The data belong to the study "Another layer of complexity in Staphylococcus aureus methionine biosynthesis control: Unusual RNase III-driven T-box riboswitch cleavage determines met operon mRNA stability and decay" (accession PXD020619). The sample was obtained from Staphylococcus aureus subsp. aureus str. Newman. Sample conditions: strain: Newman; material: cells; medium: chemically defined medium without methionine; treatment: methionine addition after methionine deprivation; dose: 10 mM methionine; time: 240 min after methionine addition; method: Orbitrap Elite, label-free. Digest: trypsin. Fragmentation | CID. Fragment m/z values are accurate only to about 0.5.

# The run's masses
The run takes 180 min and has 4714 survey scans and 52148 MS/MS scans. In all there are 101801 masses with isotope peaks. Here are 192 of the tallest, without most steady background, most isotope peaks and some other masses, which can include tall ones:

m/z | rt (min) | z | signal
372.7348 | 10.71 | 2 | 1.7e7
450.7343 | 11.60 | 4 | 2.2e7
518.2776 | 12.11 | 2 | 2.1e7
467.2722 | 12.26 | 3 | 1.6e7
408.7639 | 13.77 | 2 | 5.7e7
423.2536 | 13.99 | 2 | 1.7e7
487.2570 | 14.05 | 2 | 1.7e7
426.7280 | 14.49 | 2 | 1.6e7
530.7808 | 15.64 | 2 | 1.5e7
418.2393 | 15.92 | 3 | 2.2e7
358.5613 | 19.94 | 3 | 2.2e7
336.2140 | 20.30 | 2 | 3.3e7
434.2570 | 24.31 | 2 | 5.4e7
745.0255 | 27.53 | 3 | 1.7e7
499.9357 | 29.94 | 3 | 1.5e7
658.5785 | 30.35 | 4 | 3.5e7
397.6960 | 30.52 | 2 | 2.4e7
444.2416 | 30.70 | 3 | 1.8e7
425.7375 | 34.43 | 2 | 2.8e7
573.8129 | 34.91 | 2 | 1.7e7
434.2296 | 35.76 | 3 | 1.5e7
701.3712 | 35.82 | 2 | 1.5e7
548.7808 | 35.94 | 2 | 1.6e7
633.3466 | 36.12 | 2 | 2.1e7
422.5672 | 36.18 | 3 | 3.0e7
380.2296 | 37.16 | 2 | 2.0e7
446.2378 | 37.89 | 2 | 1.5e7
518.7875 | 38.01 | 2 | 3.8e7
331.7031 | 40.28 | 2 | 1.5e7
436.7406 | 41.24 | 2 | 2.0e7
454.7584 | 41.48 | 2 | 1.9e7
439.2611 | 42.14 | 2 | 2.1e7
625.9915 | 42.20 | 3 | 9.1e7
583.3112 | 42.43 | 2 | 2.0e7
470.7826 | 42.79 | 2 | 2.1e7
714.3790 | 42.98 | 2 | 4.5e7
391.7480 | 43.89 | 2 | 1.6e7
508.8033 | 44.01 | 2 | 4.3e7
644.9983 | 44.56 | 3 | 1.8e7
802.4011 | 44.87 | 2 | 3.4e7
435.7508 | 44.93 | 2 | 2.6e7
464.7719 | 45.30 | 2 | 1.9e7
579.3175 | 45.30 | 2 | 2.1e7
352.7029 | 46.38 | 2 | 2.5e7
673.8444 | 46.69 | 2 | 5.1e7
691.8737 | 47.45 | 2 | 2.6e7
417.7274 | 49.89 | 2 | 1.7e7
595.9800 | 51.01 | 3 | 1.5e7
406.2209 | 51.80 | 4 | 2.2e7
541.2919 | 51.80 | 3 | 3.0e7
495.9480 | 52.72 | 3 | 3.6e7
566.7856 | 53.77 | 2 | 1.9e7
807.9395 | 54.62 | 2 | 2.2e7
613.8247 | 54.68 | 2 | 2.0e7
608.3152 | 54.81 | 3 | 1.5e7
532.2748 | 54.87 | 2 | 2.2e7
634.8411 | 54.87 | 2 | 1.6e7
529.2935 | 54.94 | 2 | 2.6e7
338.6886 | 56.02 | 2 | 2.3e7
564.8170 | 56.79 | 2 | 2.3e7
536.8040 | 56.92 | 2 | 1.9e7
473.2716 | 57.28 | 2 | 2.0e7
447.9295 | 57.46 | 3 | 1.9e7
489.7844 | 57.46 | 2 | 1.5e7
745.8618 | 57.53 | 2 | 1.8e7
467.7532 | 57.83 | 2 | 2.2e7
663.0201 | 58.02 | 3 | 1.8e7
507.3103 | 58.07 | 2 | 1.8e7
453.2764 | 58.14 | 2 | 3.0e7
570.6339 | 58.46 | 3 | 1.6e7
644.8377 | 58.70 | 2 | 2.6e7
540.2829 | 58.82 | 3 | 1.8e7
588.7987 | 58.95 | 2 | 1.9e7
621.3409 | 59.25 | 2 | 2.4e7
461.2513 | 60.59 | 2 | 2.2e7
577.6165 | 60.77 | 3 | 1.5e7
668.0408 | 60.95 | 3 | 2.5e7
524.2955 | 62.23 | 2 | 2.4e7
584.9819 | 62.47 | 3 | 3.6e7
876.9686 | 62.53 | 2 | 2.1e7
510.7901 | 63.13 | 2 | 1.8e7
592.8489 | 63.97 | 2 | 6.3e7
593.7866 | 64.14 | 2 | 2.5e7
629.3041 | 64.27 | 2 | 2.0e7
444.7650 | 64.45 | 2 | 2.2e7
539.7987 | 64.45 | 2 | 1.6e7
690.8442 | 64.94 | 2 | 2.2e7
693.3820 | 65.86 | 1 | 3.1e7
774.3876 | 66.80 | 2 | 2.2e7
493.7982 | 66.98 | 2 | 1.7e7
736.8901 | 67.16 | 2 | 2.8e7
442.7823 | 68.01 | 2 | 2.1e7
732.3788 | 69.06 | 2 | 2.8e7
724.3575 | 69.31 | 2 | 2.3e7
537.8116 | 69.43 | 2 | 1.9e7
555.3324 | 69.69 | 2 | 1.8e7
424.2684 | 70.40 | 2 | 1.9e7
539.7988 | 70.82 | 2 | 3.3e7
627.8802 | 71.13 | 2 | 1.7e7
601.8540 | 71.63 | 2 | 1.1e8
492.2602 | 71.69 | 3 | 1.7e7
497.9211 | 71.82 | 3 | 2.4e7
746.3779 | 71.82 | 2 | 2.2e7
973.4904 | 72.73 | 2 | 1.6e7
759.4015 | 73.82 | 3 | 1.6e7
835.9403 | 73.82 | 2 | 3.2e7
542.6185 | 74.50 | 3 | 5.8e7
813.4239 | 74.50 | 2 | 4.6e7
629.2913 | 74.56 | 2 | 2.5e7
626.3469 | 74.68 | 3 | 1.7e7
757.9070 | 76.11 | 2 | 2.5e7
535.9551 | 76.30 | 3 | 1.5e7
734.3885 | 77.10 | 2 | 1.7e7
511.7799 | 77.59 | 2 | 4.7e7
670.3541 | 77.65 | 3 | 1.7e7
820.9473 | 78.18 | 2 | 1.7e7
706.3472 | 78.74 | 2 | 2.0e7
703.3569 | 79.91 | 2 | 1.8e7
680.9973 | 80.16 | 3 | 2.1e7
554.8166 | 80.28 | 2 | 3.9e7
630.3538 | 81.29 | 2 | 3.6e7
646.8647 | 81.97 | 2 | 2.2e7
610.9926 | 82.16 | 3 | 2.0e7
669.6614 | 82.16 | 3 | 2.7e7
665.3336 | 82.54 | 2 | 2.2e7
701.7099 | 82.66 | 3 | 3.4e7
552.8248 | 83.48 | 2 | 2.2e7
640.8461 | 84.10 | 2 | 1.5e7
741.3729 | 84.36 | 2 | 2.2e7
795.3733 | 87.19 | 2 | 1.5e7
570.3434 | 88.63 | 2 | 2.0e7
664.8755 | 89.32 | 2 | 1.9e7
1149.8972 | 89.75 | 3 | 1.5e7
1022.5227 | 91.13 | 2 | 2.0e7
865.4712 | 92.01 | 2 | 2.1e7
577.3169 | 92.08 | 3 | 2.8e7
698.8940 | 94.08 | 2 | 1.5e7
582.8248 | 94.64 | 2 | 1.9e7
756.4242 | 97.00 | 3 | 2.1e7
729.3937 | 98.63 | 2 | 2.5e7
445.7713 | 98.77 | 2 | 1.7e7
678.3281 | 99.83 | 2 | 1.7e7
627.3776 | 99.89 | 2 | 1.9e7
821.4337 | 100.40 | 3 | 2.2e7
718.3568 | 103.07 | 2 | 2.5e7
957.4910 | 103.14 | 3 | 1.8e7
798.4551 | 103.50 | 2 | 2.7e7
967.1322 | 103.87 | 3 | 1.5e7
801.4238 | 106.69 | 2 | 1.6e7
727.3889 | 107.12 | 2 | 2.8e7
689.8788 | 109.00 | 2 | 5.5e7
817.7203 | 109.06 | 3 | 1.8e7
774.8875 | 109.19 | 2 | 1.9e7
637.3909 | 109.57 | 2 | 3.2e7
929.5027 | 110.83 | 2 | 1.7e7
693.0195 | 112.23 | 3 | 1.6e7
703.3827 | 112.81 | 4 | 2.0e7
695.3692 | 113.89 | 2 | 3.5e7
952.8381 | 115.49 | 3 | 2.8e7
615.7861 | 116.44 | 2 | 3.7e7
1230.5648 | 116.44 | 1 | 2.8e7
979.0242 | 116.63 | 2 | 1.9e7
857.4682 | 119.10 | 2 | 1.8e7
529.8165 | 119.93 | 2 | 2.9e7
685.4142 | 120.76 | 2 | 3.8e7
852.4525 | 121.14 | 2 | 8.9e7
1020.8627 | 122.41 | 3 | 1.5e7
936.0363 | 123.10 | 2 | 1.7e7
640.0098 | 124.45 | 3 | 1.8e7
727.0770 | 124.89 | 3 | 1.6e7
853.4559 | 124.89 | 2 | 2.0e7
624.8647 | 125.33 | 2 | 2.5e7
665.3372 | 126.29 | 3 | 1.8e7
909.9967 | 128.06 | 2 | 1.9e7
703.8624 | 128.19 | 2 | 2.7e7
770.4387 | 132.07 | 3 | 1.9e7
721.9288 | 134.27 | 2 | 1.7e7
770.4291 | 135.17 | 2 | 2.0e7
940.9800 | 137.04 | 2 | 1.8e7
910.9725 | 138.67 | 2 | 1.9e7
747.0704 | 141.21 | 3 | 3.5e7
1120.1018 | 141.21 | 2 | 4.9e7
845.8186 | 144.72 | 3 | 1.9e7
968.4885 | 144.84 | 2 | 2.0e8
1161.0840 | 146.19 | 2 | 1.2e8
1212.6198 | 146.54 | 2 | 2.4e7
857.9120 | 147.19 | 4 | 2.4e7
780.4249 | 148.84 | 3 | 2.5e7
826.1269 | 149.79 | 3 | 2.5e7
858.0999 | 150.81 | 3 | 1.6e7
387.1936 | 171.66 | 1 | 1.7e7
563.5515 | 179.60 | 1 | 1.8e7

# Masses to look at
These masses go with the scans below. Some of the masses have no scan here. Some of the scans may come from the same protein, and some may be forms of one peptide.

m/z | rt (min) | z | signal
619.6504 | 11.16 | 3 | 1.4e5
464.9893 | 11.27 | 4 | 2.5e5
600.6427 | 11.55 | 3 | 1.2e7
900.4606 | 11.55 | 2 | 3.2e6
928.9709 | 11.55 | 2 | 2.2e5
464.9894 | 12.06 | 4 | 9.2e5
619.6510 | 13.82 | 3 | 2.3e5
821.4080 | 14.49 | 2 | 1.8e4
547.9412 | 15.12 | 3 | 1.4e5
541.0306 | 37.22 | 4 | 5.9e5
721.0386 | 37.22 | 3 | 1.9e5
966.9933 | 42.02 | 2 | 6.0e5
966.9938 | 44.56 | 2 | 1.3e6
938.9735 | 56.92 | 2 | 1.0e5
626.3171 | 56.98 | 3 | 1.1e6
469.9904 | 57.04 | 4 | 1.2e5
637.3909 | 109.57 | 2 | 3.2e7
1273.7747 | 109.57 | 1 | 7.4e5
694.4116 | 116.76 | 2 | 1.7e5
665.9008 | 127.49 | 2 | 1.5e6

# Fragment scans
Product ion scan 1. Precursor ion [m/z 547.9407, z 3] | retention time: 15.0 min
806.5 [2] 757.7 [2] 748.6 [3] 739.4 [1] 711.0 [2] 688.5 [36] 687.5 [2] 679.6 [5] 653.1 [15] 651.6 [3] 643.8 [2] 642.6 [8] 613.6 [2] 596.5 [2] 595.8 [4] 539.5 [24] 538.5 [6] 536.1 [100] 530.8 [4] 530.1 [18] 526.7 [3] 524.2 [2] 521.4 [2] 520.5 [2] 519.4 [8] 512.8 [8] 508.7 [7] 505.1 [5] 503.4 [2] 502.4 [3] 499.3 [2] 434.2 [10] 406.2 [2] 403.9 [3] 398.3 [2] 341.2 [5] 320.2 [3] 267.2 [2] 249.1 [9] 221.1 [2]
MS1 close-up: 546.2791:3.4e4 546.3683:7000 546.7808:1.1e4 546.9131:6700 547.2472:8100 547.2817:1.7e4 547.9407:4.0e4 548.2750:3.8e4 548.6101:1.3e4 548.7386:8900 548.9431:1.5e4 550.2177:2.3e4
Assigned peaks: y3 +HGK 341.2, y7²⁺ 403.9, y10²⁺ +GTI 539.5, y11²⁺ +I 595.8, y12²⁺ +N 653.1, y13²⁺ +A 688.5, b12²⁺ 651.6, b2-H2O 249.1, b3-H2O 320.2, b4-H2O 434.2
Putative peptide: EHANIGTIGH(+57.02)VDHGK
Confidence in the match: doubtful, 35%
Other candidates: EHANIGTIGHVDH(+57.02)GK (doubtful, 20%); EHANIGTIGHVD(+57.02)HGK (doubtful, 20%)
The fragments leave the site open.
From: Elongation factor Tu (tuf, A6QEK0), if the peptide is right

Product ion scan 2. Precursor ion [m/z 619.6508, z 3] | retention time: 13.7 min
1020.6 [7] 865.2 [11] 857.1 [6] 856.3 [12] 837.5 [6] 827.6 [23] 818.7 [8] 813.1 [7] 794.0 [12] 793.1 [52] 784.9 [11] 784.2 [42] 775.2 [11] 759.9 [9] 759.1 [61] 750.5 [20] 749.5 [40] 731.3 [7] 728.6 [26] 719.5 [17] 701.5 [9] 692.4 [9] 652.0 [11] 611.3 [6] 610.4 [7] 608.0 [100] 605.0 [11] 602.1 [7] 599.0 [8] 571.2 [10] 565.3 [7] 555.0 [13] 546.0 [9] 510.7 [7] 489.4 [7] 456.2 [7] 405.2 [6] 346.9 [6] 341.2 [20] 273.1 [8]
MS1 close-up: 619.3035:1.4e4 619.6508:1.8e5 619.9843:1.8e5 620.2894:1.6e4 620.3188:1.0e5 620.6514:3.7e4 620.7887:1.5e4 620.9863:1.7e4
Assigned peaks: y3 +HGK 341.2, y4 +D 456.2, y6 +HV 692.4, y6²⁺ 346.9, y7 +G 749.5, y10 +GTI 1020.6, y10²⁺ 510.7, y14²⁺ 728.6, y15²⁺ +E 793.1, b2 +(+57.02)-SK 273.1, b5 +EHA 610.4, b7 +NI 837.5, b10²⁺ +GTI 555.0, b12²⁺ +GH 652.0, b13²⁺ +V 701.5, b14²⁺ +D 759.1, b15²⁺ +H 827.6, b16²⁺ +G 856.3, b16³⁺ 571.2, y7-H2O 731.3, y14-H2O²⁺ 719.5, y15-H2O²⁺ 784.2, b9-H2O²⁺ 489.4, y7 13C 750.5
Putative peptide: (+57.02)-SKEHANIGTIGHVDHGK
Confidence in the match: leaning, 70%
Other candidates: SK(+57.02)EHANIGTIGHVDHGK (doubtful, 15%)
The fragments leave the site open.
From: Elongation factor Tu (tuf, A6QEK0)

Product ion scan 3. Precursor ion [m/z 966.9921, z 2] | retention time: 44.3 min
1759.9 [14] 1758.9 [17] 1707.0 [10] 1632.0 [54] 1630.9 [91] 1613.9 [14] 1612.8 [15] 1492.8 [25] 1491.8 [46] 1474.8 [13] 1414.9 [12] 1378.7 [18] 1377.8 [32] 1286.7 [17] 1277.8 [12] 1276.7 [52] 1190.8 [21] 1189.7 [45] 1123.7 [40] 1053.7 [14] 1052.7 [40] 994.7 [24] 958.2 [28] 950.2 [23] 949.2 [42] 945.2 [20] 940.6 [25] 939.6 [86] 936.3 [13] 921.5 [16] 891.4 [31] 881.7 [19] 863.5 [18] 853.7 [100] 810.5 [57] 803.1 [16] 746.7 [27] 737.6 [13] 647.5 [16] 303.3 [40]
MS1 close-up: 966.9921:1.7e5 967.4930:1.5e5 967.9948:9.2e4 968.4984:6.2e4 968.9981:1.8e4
Assigned peaks: y2 +KR 303.3, y5 +QTD 647.5, y6 +Y 810.5, y7 +E 939.6, y8 +I 1052.7, y9 +H 1189.7, y10 +S 1276.7, y11 +T 1377.8, y12 +N 1491.8, y12²⁺ 746.7, y13²⁺ +I 803.1, y14²⁺ +T 853.7, b8 881.7, b9 +I 994.7, b10 +E 1123.7, b11 +Y 1286.7, b12 +Q 1414.9, b14 +TD 1630.9, b15 +K 1758.9, y7-H2O 921.5, y12-NH3 1474.8, y12-H2O²⁺ 737.6, b8-H2O 863.5, b14-H2O 1612.8, parent-H2O²⁺ 958.2, y7 13C 940.6, y8 13C 1053.7, y9 13C 1190.8, y10 13C 1277.8, y11 13C 1378.7, y12 13C 1492.8, b14 13C 1632.0, b15 13C 1759.9
Putative peptide: (+57.02)-GITINTSHIEYQTDKR
Confidence in the match: leaning, 70%
From: Elongation factor Tu (tuf, A6QEK0), if the peptide is right

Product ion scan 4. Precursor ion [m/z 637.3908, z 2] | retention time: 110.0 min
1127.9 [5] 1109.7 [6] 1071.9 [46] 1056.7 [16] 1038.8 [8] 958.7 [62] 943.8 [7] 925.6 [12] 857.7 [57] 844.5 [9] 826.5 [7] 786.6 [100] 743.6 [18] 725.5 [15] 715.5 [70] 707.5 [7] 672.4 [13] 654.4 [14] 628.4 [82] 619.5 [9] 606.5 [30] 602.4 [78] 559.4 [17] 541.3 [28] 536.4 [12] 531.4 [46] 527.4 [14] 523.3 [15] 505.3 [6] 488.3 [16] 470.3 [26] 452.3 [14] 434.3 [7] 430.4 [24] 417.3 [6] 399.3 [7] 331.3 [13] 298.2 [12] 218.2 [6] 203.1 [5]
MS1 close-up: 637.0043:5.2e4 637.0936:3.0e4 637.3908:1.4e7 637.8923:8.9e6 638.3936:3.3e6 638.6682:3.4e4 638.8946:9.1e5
Assigned peaks: y2 +AK 218.2, y3 +L 331.3, y4 +V 430.4, y5 +T 531.4, y6 +A 602.4, y7 +I 715.5, y8 +A 786.6, y9 +A 857.7, y10 +T 958.7, y11 +L 1071.9, y11²⁺ 536.4, b2 +TT 203.1, b4 +LT 417.3, b5 +A 488.3, b6 +A 559.4, b7 +I 672.4, b8 +A 743.6, b9 +T 844.5, b10 +V 943.8, b11 +L 1056.7, b12 +A 1127.9, y11-H2O²⁺ 527.4, b3-H2O 298.2, b4-H2O 399.3, b5-H2O 470.3, b6-H2O 541.3, b7-H2O 654.4, b8-H2O 725.5, b9-H2O 826.5, b10-H2O 925.6, b11-H2O 1038.8, b12-H2O 1109.7, parent-H2O²⁺ 628.4
Putative peptide: TTLTAAIATVLAK
Confidence in the match: confident, 99%
From: Elongation factor Tu (tuf, A6QEK0)

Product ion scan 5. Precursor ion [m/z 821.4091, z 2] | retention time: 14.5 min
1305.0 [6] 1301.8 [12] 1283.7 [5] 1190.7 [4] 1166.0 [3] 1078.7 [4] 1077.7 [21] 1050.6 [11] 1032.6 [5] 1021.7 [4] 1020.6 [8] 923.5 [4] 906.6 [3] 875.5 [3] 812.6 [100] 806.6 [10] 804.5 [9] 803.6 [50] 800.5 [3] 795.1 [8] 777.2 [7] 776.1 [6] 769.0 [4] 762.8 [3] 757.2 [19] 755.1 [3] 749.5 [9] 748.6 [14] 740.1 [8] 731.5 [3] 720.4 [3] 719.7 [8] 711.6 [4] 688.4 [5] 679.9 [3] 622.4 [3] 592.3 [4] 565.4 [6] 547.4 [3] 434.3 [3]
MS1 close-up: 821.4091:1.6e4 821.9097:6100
Assigned peaks: y6 749.5, y7 +G 806.6, y9 +TI 1020.6, y10 +G 1077.7, y11 +I 1190.7, y14²⁺ +HAN 757.2, b5 565.4, b6 +G 622.4, b12 1301.8, y6-H2O 731.5, b4-H2O 434.3, b5-H2O 547.4, b9-H2O 875.5, b12-H2O 1283.7, parent-H2O²⁺ 812.6, y9 13C 1021.7, y10 13C 1078.7
Putative peptide: EHANIGTIGH(+57.02)VDHGK
Confidence in the match: tentative, 55%
Other candidates: EHANIGTIGHVD(+57.02)HGK (doubtful, 15%)
The fragments leave the site open.
From: Elongation factor Tu (tuf, A6QEK0), if the peptide is right

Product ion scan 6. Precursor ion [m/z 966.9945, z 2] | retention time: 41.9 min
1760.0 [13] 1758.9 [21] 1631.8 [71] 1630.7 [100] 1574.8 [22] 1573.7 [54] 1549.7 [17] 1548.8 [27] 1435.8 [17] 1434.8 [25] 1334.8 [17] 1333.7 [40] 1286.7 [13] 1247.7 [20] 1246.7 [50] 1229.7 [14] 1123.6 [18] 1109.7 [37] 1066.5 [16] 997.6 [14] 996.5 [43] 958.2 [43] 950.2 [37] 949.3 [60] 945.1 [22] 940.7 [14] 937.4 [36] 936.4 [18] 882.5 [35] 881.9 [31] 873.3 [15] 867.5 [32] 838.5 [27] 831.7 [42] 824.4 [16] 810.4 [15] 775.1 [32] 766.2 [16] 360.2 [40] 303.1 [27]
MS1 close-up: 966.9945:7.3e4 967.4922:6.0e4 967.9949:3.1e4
Assigned peaks: y2 +K(+57.02)R 360.2, y6 867.5, y7 +E 996.5, y8 +I 1109.7, y9 +H 1246.7, y10 +S 1333.7, y11 +T 1434.8, y12 +N 1548.8, y12²⁺ 775.1, y13²⁺ +I 831.7, y14²⁺ +T 881.9, b8 824.4, b9 +I 937.4, b10 +E 1066.5, b11 +Y 1229.7, b14 +QTD 1573.7, b15 +K(+57.02) 1758.9, y12-H2O²⁺ 766.2, parent-H2O²⁺ 958.2, y7 13C 997.6, y9 13C 1247.7, y10 13C 1334.8, y11 13C 1435.8, y12 13C 1549.7, b14 13C 1574.8, b15 13C 1760.0
Putative peptide: GITINTSHIEYQTDK(+57.02)R
Confidence in the match: tentative, 45%
Other candidates: GITINTSHIE(+57.02)YQTDKR (doubtful, 20%); GITINTSHIEYQTD(+57.02)KR (doubtful, 10%)
The fragments leave the site open.
From: Elongation factor Tu (tuf, A6QEK0), if the peptide is right

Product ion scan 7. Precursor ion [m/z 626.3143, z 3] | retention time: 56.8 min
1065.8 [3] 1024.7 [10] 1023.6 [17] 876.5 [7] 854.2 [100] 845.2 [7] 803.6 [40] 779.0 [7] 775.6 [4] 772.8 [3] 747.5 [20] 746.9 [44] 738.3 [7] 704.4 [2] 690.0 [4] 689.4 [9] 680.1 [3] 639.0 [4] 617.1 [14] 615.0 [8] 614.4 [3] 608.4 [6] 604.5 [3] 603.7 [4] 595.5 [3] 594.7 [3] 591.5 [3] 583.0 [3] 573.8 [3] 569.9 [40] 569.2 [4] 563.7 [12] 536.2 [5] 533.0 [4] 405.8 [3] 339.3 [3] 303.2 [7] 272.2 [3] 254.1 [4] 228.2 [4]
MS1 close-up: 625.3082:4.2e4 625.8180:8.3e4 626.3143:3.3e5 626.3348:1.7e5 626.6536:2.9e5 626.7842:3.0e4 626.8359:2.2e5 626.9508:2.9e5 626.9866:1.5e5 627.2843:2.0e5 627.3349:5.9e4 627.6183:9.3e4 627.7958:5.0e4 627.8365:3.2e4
Assigned peaks: y2 +KR 303.2, y6²⁺ 405.8, y9²⁺ +HIE 595.5, y10²⁺ +S 639.0, y11²⁺ +T 689.4, y12²⁺ +N(+0.98) 746.9, y13²⁺ +I 803.6, y14²⁺ +T 854.2, y14³⁺ 569.9, b3 +GIT 272.2, y14-H2O³⁺ 563.7, b3-H2O 254.1
Putative peptide: GITIN(+0.98)TSHIEYQTDKR
Confidence in the match: fairly confident, 85%
From: Elongation factor Tu (tuf, A6QEK0)

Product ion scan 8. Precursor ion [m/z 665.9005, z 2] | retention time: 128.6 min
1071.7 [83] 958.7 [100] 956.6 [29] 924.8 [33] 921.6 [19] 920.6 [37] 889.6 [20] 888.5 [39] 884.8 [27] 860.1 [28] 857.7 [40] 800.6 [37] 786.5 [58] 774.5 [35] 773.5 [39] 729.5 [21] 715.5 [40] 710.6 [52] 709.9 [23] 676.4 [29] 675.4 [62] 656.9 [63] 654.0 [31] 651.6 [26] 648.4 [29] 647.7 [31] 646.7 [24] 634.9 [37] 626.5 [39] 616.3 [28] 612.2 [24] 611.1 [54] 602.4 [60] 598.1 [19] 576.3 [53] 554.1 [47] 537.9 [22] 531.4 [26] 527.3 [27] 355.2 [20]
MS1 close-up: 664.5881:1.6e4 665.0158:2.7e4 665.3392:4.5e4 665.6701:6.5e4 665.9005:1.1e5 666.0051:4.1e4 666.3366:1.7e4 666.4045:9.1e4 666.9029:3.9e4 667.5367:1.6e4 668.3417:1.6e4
Assigned peaks: y5 531.4, y6 +A 602.4, y7 +I 715.5, y8 +A 786.5, y9 +A 857.7, y10 +T 958.7, y11 +L 1071.7, b6 616.3, b7 +I 729.5, b8 +A 800.6, b3-H2O 355.2, b5-H2O 527.3, parent-H2O²⁺ 656.9
Putative peptide: (+57.02)-TTLTAAIATVLAK
Confidence in the match: doubtful, 35%
From: Elongation factor Tu (tuf, A6QEK0), if the peptide is right

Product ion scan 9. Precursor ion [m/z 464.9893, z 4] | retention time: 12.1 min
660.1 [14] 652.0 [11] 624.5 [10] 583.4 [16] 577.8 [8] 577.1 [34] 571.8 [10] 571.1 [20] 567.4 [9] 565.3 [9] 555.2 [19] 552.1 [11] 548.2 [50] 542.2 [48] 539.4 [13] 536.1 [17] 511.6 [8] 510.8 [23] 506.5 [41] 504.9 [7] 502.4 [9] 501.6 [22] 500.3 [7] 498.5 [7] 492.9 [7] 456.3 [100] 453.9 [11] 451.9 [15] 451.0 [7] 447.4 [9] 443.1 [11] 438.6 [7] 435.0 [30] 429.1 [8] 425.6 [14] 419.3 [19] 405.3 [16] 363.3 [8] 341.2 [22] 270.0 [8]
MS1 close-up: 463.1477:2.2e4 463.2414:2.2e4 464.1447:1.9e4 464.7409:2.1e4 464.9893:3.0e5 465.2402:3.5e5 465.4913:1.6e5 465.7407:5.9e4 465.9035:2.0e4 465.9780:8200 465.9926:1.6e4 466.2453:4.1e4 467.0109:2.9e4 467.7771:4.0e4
Assigned peaks: y3 +HGK 341.2, y4 +D 456.3, y10²⁺ 510.8, y11²⁺ +I 567.4, y12²⁺ +N 624.5, y13²⁺ +A 660.1, b4 539.4, b7²⁺ +ANI 419.3, b9²⁺ +GT 498.5, b11²⁺ +IG 583.4, b12²⁺ +H 652.0, b14³⁺ +VD 506.5, y5 or b10²⁺ 555.2
Putative peptide: (+57.02)-SKEHANIGTIGHVDHGK
Confidence in the match: doubtful, 35%
Other candidates: SKEH(+57.02)ANIGTIGHVDHGK (doubtful, 20%); SK(+57.02)EHANIGTIGHVDHGK (doubtful, 10%); SKE(+57.02)HANIGTIGHVDHGK (doubtful, 5%)
The fragments leave the site open.
From: Elongation factor Tu (tuf, A6QEK0), if the peptide is right

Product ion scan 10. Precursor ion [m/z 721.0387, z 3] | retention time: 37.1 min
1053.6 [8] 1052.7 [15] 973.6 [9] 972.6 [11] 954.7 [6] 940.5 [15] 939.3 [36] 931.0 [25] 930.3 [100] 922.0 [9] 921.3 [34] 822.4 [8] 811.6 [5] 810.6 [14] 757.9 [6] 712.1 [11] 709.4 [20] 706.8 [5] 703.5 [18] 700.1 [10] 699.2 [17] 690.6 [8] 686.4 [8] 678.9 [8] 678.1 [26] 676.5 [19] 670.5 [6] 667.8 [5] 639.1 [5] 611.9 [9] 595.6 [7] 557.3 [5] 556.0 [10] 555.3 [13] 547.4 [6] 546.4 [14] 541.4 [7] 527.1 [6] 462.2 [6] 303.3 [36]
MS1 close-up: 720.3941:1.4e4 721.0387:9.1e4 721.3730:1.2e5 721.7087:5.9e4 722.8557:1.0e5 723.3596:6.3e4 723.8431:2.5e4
Relative to scan 7, the neutral mass is about 284.17 Da heavier. The peaks in common include scan 7's y2, y9²⁺ and y10²⁺.
Assigned peaks: y2 +KR 303.3, y6 810.6, y8 +IE 1052.7, y9²⁺ +H 595.6, y10²⁺ +S 639.1, y17³⁺ 678.1, b5 557.3, b6 +I 670.5, b9 +NTS 972.6, b10²⁺ +H 555.3, b11²⁺ +I 611.9, b12²⁺ +E 676.5, b13²⁺ +Y 757.9, b14²⁺ +Q 822.4, b16²⁺ +TD 930.3, b9-H2O 954.7, b10-H2O²⁺ 546.4, b16-H2O²⁺ 921.3, y6 13C 811.6, y8 13C 1053.6
Putative peptide: ERGITINTSHIEYQTDKR
Confidence in the match: confident, 99%
From: Elongation factor Tu (tuf, A6QEK0)

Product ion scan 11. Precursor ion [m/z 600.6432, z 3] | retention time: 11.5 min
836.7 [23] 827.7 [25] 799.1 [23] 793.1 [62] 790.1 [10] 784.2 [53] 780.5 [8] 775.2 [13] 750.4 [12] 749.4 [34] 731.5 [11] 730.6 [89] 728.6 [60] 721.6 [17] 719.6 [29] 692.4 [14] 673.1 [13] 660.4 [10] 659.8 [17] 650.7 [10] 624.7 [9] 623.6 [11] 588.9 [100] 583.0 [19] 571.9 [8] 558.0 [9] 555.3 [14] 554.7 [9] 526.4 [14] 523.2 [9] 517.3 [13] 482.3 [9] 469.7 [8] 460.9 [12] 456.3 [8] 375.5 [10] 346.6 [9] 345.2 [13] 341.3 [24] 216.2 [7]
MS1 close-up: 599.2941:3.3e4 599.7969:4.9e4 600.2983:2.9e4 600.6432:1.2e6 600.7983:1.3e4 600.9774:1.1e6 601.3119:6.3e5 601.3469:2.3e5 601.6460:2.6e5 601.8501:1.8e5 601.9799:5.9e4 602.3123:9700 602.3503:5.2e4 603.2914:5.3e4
Assigned peaks: y3 +HGK 341.3, y4 +D 456.3, y5 +V 555.3, y6 +H 692.4, y7 +G 749.4, y13²⁺ 659.8, y14²⁺ +H 728.6, y15²⁺ +E 793.1, y16³⁺ +K 571.9, b2 +SK 216.2, b3 +E 345.2, b7 780.5, b9²⁺ +GT 469.7, b10²⁺ +I 526.4, b12²⁺ +GH 623.6, b13²⁺ +V 673.1, b14²⁺ +D 730.6, b15²⁺ +H 799.1, b16²⁺ +G 827.7, y15-H2O²⁺ 784.2, b9-H2O²⁺ 460.9, b10-H2O²⁺ 517.3, b14-H2O²⁺ 721.6, b15-H2O²⁺ 790.1, b4 or y9²⁺ 482.3, y7 13C 750.4
Putative peptide: SKEHANIGTIGHVDHGK
Confidence in the match: confident, 99%
From: Elongation factor Tu (tuf, A6QEK0)

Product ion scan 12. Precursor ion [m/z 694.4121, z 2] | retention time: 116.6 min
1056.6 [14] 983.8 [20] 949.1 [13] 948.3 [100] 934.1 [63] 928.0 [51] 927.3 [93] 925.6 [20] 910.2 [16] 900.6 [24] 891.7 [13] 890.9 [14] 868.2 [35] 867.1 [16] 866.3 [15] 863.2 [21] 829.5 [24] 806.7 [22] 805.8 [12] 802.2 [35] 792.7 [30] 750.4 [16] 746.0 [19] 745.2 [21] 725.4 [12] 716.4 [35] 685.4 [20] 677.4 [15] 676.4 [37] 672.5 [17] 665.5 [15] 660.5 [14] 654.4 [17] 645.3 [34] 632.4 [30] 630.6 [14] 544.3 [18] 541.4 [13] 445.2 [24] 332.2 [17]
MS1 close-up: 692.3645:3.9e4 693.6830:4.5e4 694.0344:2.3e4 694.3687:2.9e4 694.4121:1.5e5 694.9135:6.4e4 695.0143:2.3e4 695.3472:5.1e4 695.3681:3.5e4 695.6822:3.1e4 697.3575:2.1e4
Relative to scan 4, the neutral mass is about 114.04 Da heavier. The peaks in common include scan 4's b7 and b11. Moved by the same mass: scan 4's y2 to 332.2 (y3 here), y3 to 445.2 (y4 here), y4 to 544.3 (y5 here), y5 to 645.3 (y6 here), y6 to 716.4 (y7 here).
Assigned peaks: y3 +AKN 332.2, y4 +L 445.2, y5 +V 544.3, y6 +T 645.3, y7 +A 716.4, y8 +I 829.5, y9 +A 900.6, b7 672.5, b11 1056.6, b6-H2O 541.4, b7-H2O 654.4, b8-H2O 725.4, b10-H2O 925.6, parent-H2O²⁺ 685.4
Putative peptide: TTLTAAIATVLAKN
Confidence in the match: confident, 99%
From: Elongation factor Tu (tuf, A6QEK0)

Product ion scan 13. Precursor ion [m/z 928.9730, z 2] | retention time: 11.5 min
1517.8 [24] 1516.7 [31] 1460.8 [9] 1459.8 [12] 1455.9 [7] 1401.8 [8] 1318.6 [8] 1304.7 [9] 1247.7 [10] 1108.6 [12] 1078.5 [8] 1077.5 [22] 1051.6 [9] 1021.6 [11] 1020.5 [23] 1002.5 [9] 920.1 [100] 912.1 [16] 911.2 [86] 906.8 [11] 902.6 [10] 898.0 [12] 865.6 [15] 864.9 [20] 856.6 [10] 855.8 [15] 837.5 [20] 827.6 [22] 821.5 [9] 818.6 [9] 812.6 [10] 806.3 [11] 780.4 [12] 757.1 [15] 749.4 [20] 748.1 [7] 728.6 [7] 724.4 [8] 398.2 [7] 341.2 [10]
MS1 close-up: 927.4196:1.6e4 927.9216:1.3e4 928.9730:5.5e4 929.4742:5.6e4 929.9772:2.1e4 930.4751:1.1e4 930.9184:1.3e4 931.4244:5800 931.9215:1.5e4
Assigned peaks: y3 +HGK 341.2, y6 +H(+57.02)VD 749.4, y7 +G 806.3, y9 +TI 1020.5, y10 +G 1077.5, y12 +NI 1304.7, y14²⁺ +HA 757.1, y15²⁺ +E 821.5, b7 780.4, b8 +G 837.5, b10 +TI 1051.6, b11 +G 1108.6, b13 +H(+57.02)V 1401.8, b14 +D 1516.7, b15²⁺ +H 827.6, y9-H2O 1002.5, y14-H2O²⁺ 748.1, y15-H2O²⁺ 812.6, parent-H2O²⁺ 920.1, y9 13C 1021.6, y10 13C 1078.5, b14 13C 1517.8
Putative peptide: SKEHANIGTIGH(+57.02)VDHGK
Confidence in the match: doubtful, 25%
Other candidates: (+57.02)-SKEHANIGTIGHVDHGK (doubtful, 15%); SKEHANIGTIGHVDH(+57.02)GK (doubtful, 10%); SKE(+57.02)HANIGTIGHVDHGK (doubtful, 5%)
The fragments leave the site open.
From: Elongation factor Tu (tuf, A6QEK0), if the peptide is right

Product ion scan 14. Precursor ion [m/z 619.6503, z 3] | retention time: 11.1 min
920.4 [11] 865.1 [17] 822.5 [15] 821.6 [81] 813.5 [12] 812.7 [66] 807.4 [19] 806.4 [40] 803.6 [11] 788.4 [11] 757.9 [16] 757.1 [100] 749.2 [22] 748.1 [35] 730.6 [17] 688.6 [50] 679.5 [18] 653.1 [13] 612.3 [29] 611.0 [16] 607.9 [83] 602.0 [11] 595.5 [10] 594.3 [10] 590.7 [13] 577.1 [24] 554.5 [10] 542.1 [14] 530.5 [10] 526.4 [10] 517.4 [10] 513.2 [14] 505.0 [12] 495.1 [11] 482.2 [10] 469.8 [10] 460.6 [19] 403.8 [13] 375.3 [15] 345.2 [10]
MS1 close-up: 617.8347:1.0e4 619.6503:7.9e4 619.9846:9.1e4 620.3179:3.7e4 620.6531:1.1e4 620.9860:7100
Compared with scan 11, this peptide measures about 57.02 Da heavier. The peaks in common include scan 11's b3, b9²⁺, b10²⁺ and b14²⁺. Shifted by that mass, divided by the ion's charge: that scan's y4 to 513.2, y5 to 612.3, y7 to 806.4, y13²⁺ to 688.6, y14²⁺ to 757.1.
Assigned peaks: y4 513.2, y5 +V 612.3, y6²⁺ +H 375.3, y7 +G 806.4, y7²⁺ 403.8, y12²⁺ 653.1, y13²⁺ +A 688.6, y14²⁺ +H 757.1, y15²⁺ +E 821.6, b3 +SKE 345.2, b4 +H 482.2, b9²⁺ 469.8, b10²⁺ +I 526.4, b14²⁺ 730.6, y5-H2O 594.3, y7-H2O 788.4, y14-H2O²⁺ 748.1, b10-H2O²⁺ 517.4, y7 13C 807.4
Putative peptide: SKEHANIGTIGHVDH(+57.02)GK
Confidence in the match: tentative, 60%
Other candidates: SKEHANIGTIGHVD(+57.02)HGK (doubtful, 10%)
The fragments leave the site open.
From: Elongation factor Tu (tuf, A6QEK0), if the peptide is right

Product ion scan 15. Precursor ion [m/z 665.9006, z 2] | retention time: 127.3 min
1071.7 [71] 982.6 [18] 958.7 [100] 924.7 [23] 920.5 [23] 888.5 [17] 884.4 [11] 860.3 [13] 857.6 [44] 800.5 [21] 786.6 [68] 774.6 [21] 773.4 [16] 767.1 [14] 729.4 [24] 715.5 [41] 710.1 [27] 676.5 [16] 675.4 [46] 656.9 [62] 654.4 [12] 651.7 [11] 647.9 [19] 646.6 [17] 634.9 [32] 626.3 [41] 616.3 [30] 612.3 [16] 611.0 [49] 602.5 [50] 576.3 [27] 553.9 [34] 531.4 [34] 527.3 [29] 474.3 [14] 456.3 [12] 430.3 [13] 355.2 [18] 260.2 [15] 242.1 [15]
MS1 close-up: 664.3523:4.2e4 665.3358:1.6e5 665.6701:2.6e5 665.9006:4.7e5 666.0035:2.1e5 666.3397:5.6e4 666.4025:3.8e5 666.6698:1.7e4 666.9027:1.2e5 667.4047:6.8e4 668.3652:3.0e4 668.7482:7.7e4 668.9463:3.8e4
Assigned peaks: y4 430.3, y5 +T 531.4, y6 +A 602.5, y7 +I 715.5, y8 +A 786.6, y9 +A 857.6, y10 +T 958.7, y11 +L 1071.7, b2 +(+57.02)-TT 260.2, b4 +LT 474.3, b6 +AA 616.3, b7 +I 729.4, b8 +A 800.5, b2-H2O 242.1, b3-H2O 355.2, b4-H2O 456.3, b5-H2O 527.3, b10-H2O 982.6, parent-H2O²⁺ 656.9
Putative peptide: (+57.02)-TTLTAAIATVLAK
Confidence in the match: tentative, 40%
From: Elongation factor Tu (tuf, A6QEK0), if the peptide is right

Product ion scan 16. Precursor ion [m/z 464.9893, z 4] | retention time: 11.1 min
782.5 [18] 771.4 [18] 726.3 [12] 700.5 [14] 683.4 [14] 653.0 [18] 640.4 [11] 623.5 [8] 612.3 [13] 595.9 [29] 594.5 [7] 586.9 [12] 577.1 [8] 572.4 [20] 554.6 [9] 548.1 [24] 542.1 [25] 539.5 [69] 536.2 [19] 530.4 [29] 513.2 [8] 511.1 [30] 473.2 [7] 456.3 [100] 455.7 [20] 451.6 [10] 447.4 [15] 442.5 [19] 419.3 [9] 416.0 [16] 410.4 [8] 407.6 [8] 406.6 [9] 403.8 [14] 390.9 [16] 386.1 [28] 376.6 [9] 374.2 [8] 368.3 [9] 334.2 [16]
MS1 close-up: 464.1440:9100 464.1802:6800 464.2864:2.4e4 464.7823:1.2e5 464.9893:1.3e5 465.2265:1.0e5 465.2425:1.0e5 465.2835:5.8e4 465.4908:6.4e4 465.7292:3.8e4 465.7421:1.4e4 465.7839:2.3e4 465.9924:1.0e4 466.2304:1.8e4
Compared with scan 11, the neutral mass is about 57.02 Da heavier. Recurring here: scan 11's b12²⁺. Shifted by that mass: that scan's y4 to 513.2, y5 to 612.3.
Assigned peaks: y4 513.2, y5 +V 612.3, y10²⁺ 539.5, y11²⁺ +I 595.9, y12²⁺ +N 653.0, b6²⁺ 334.2, b7²⁺ +I 390.9, b8²⁺ +G 419.3, b12²⁺ 623.5, b5-NH3 536.2
Putative peptide: SKEHANIGTIGHVDH(+57.02)GK
Confidence in the match: tentative, 50%
Other candidates: SKEHANIGTIGHVD(+57.02)HGK (doubtful, 15%)
The fragments leave the site open.
From: Elongation factor Tu (tuf, A6QEK0), if the peptide is right

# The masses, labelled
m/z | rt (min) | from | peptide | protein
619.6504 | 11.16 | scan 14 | SKEHANIGTIGHVDH(+57.02)GK (uncertain) | tuf, if the peptide is right
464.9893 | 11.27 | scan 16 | SKEHANIGTIGHVDH(+57.02)GK (uncertain) | tuf, if the peptide is right
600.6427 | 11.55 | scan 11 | SKEHANIGTIGHVDHGK | tuf
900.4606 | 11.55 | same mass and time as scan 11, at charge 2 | SKEHANIGTIGHVDHGK | tuf
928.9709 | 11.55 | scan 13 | SKEHANIGTIGH(+57.02)VDHGK (only a guess) | tuf, if the peptide is right
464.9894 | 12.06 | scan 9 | (+57.02)-SKEHANIGTIGHVDHGK (only a guess) | tuf, if the peptide is right
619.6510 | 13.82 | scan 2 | (+57.02)-SKEHANIGTIGHVDHGK (site uncertain) | tuf
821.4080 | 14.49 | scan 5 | EHANIGTIGH(+57.02)VDHGK (uncertain) | tuf, if the peptide is right
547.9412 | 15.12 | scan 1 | EHANIGTIGH(+57.02)VDHGK (only a guess) | tuf, if the peptide is right
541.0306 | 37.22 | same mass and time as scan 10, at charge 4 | ERGITINTSHIEYQTDKR | tuf
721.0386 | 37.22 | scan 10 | ERGITINTSHIEYQTDKR | tuf
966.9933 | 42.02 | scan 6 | GITINTSHIEYQTDK(+57.02)R (only a guess) | tuf, if the peptide is right
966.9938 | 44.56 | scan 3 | (+57.02)-GITINTSHIEYQTDKR (uncertain) | tuf, if the peptide is right
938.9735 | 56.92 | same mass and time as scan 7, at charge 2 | GITIN(+0.98)TSHIEYQTDKR | tuf
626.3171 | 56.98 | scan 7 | GITIN(+0.98)TSHIEYQTDKR | tuf
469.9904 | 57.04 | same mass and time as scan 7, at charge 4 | GITIN(+0.98)TSHIEYQTDKR | tuf
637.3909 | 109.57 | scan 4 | TTLTAAIATVLAK | tuf
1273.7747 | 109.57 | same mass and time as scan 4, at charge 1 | TTLTAAIATVLAK | tuf
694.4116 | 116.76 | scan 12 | TTLTAAIATVLAKN | tuf
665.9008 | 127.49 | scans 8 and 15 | (+57.02)-TTLTAAIATVLAK (only a guess) | tuf, if the peptide is right

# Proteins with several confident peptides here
- Scans 2, 4, 7, 10, 11 and 12: 5 peptides of Elongation factor Tu (tuf, A6QEK0). These scans cover residues 9-39 and 58-75 of its 394 residues. Scans 1, 3, 5, 6, 8, 9, 13, 14, 15 and 16 may belong here too.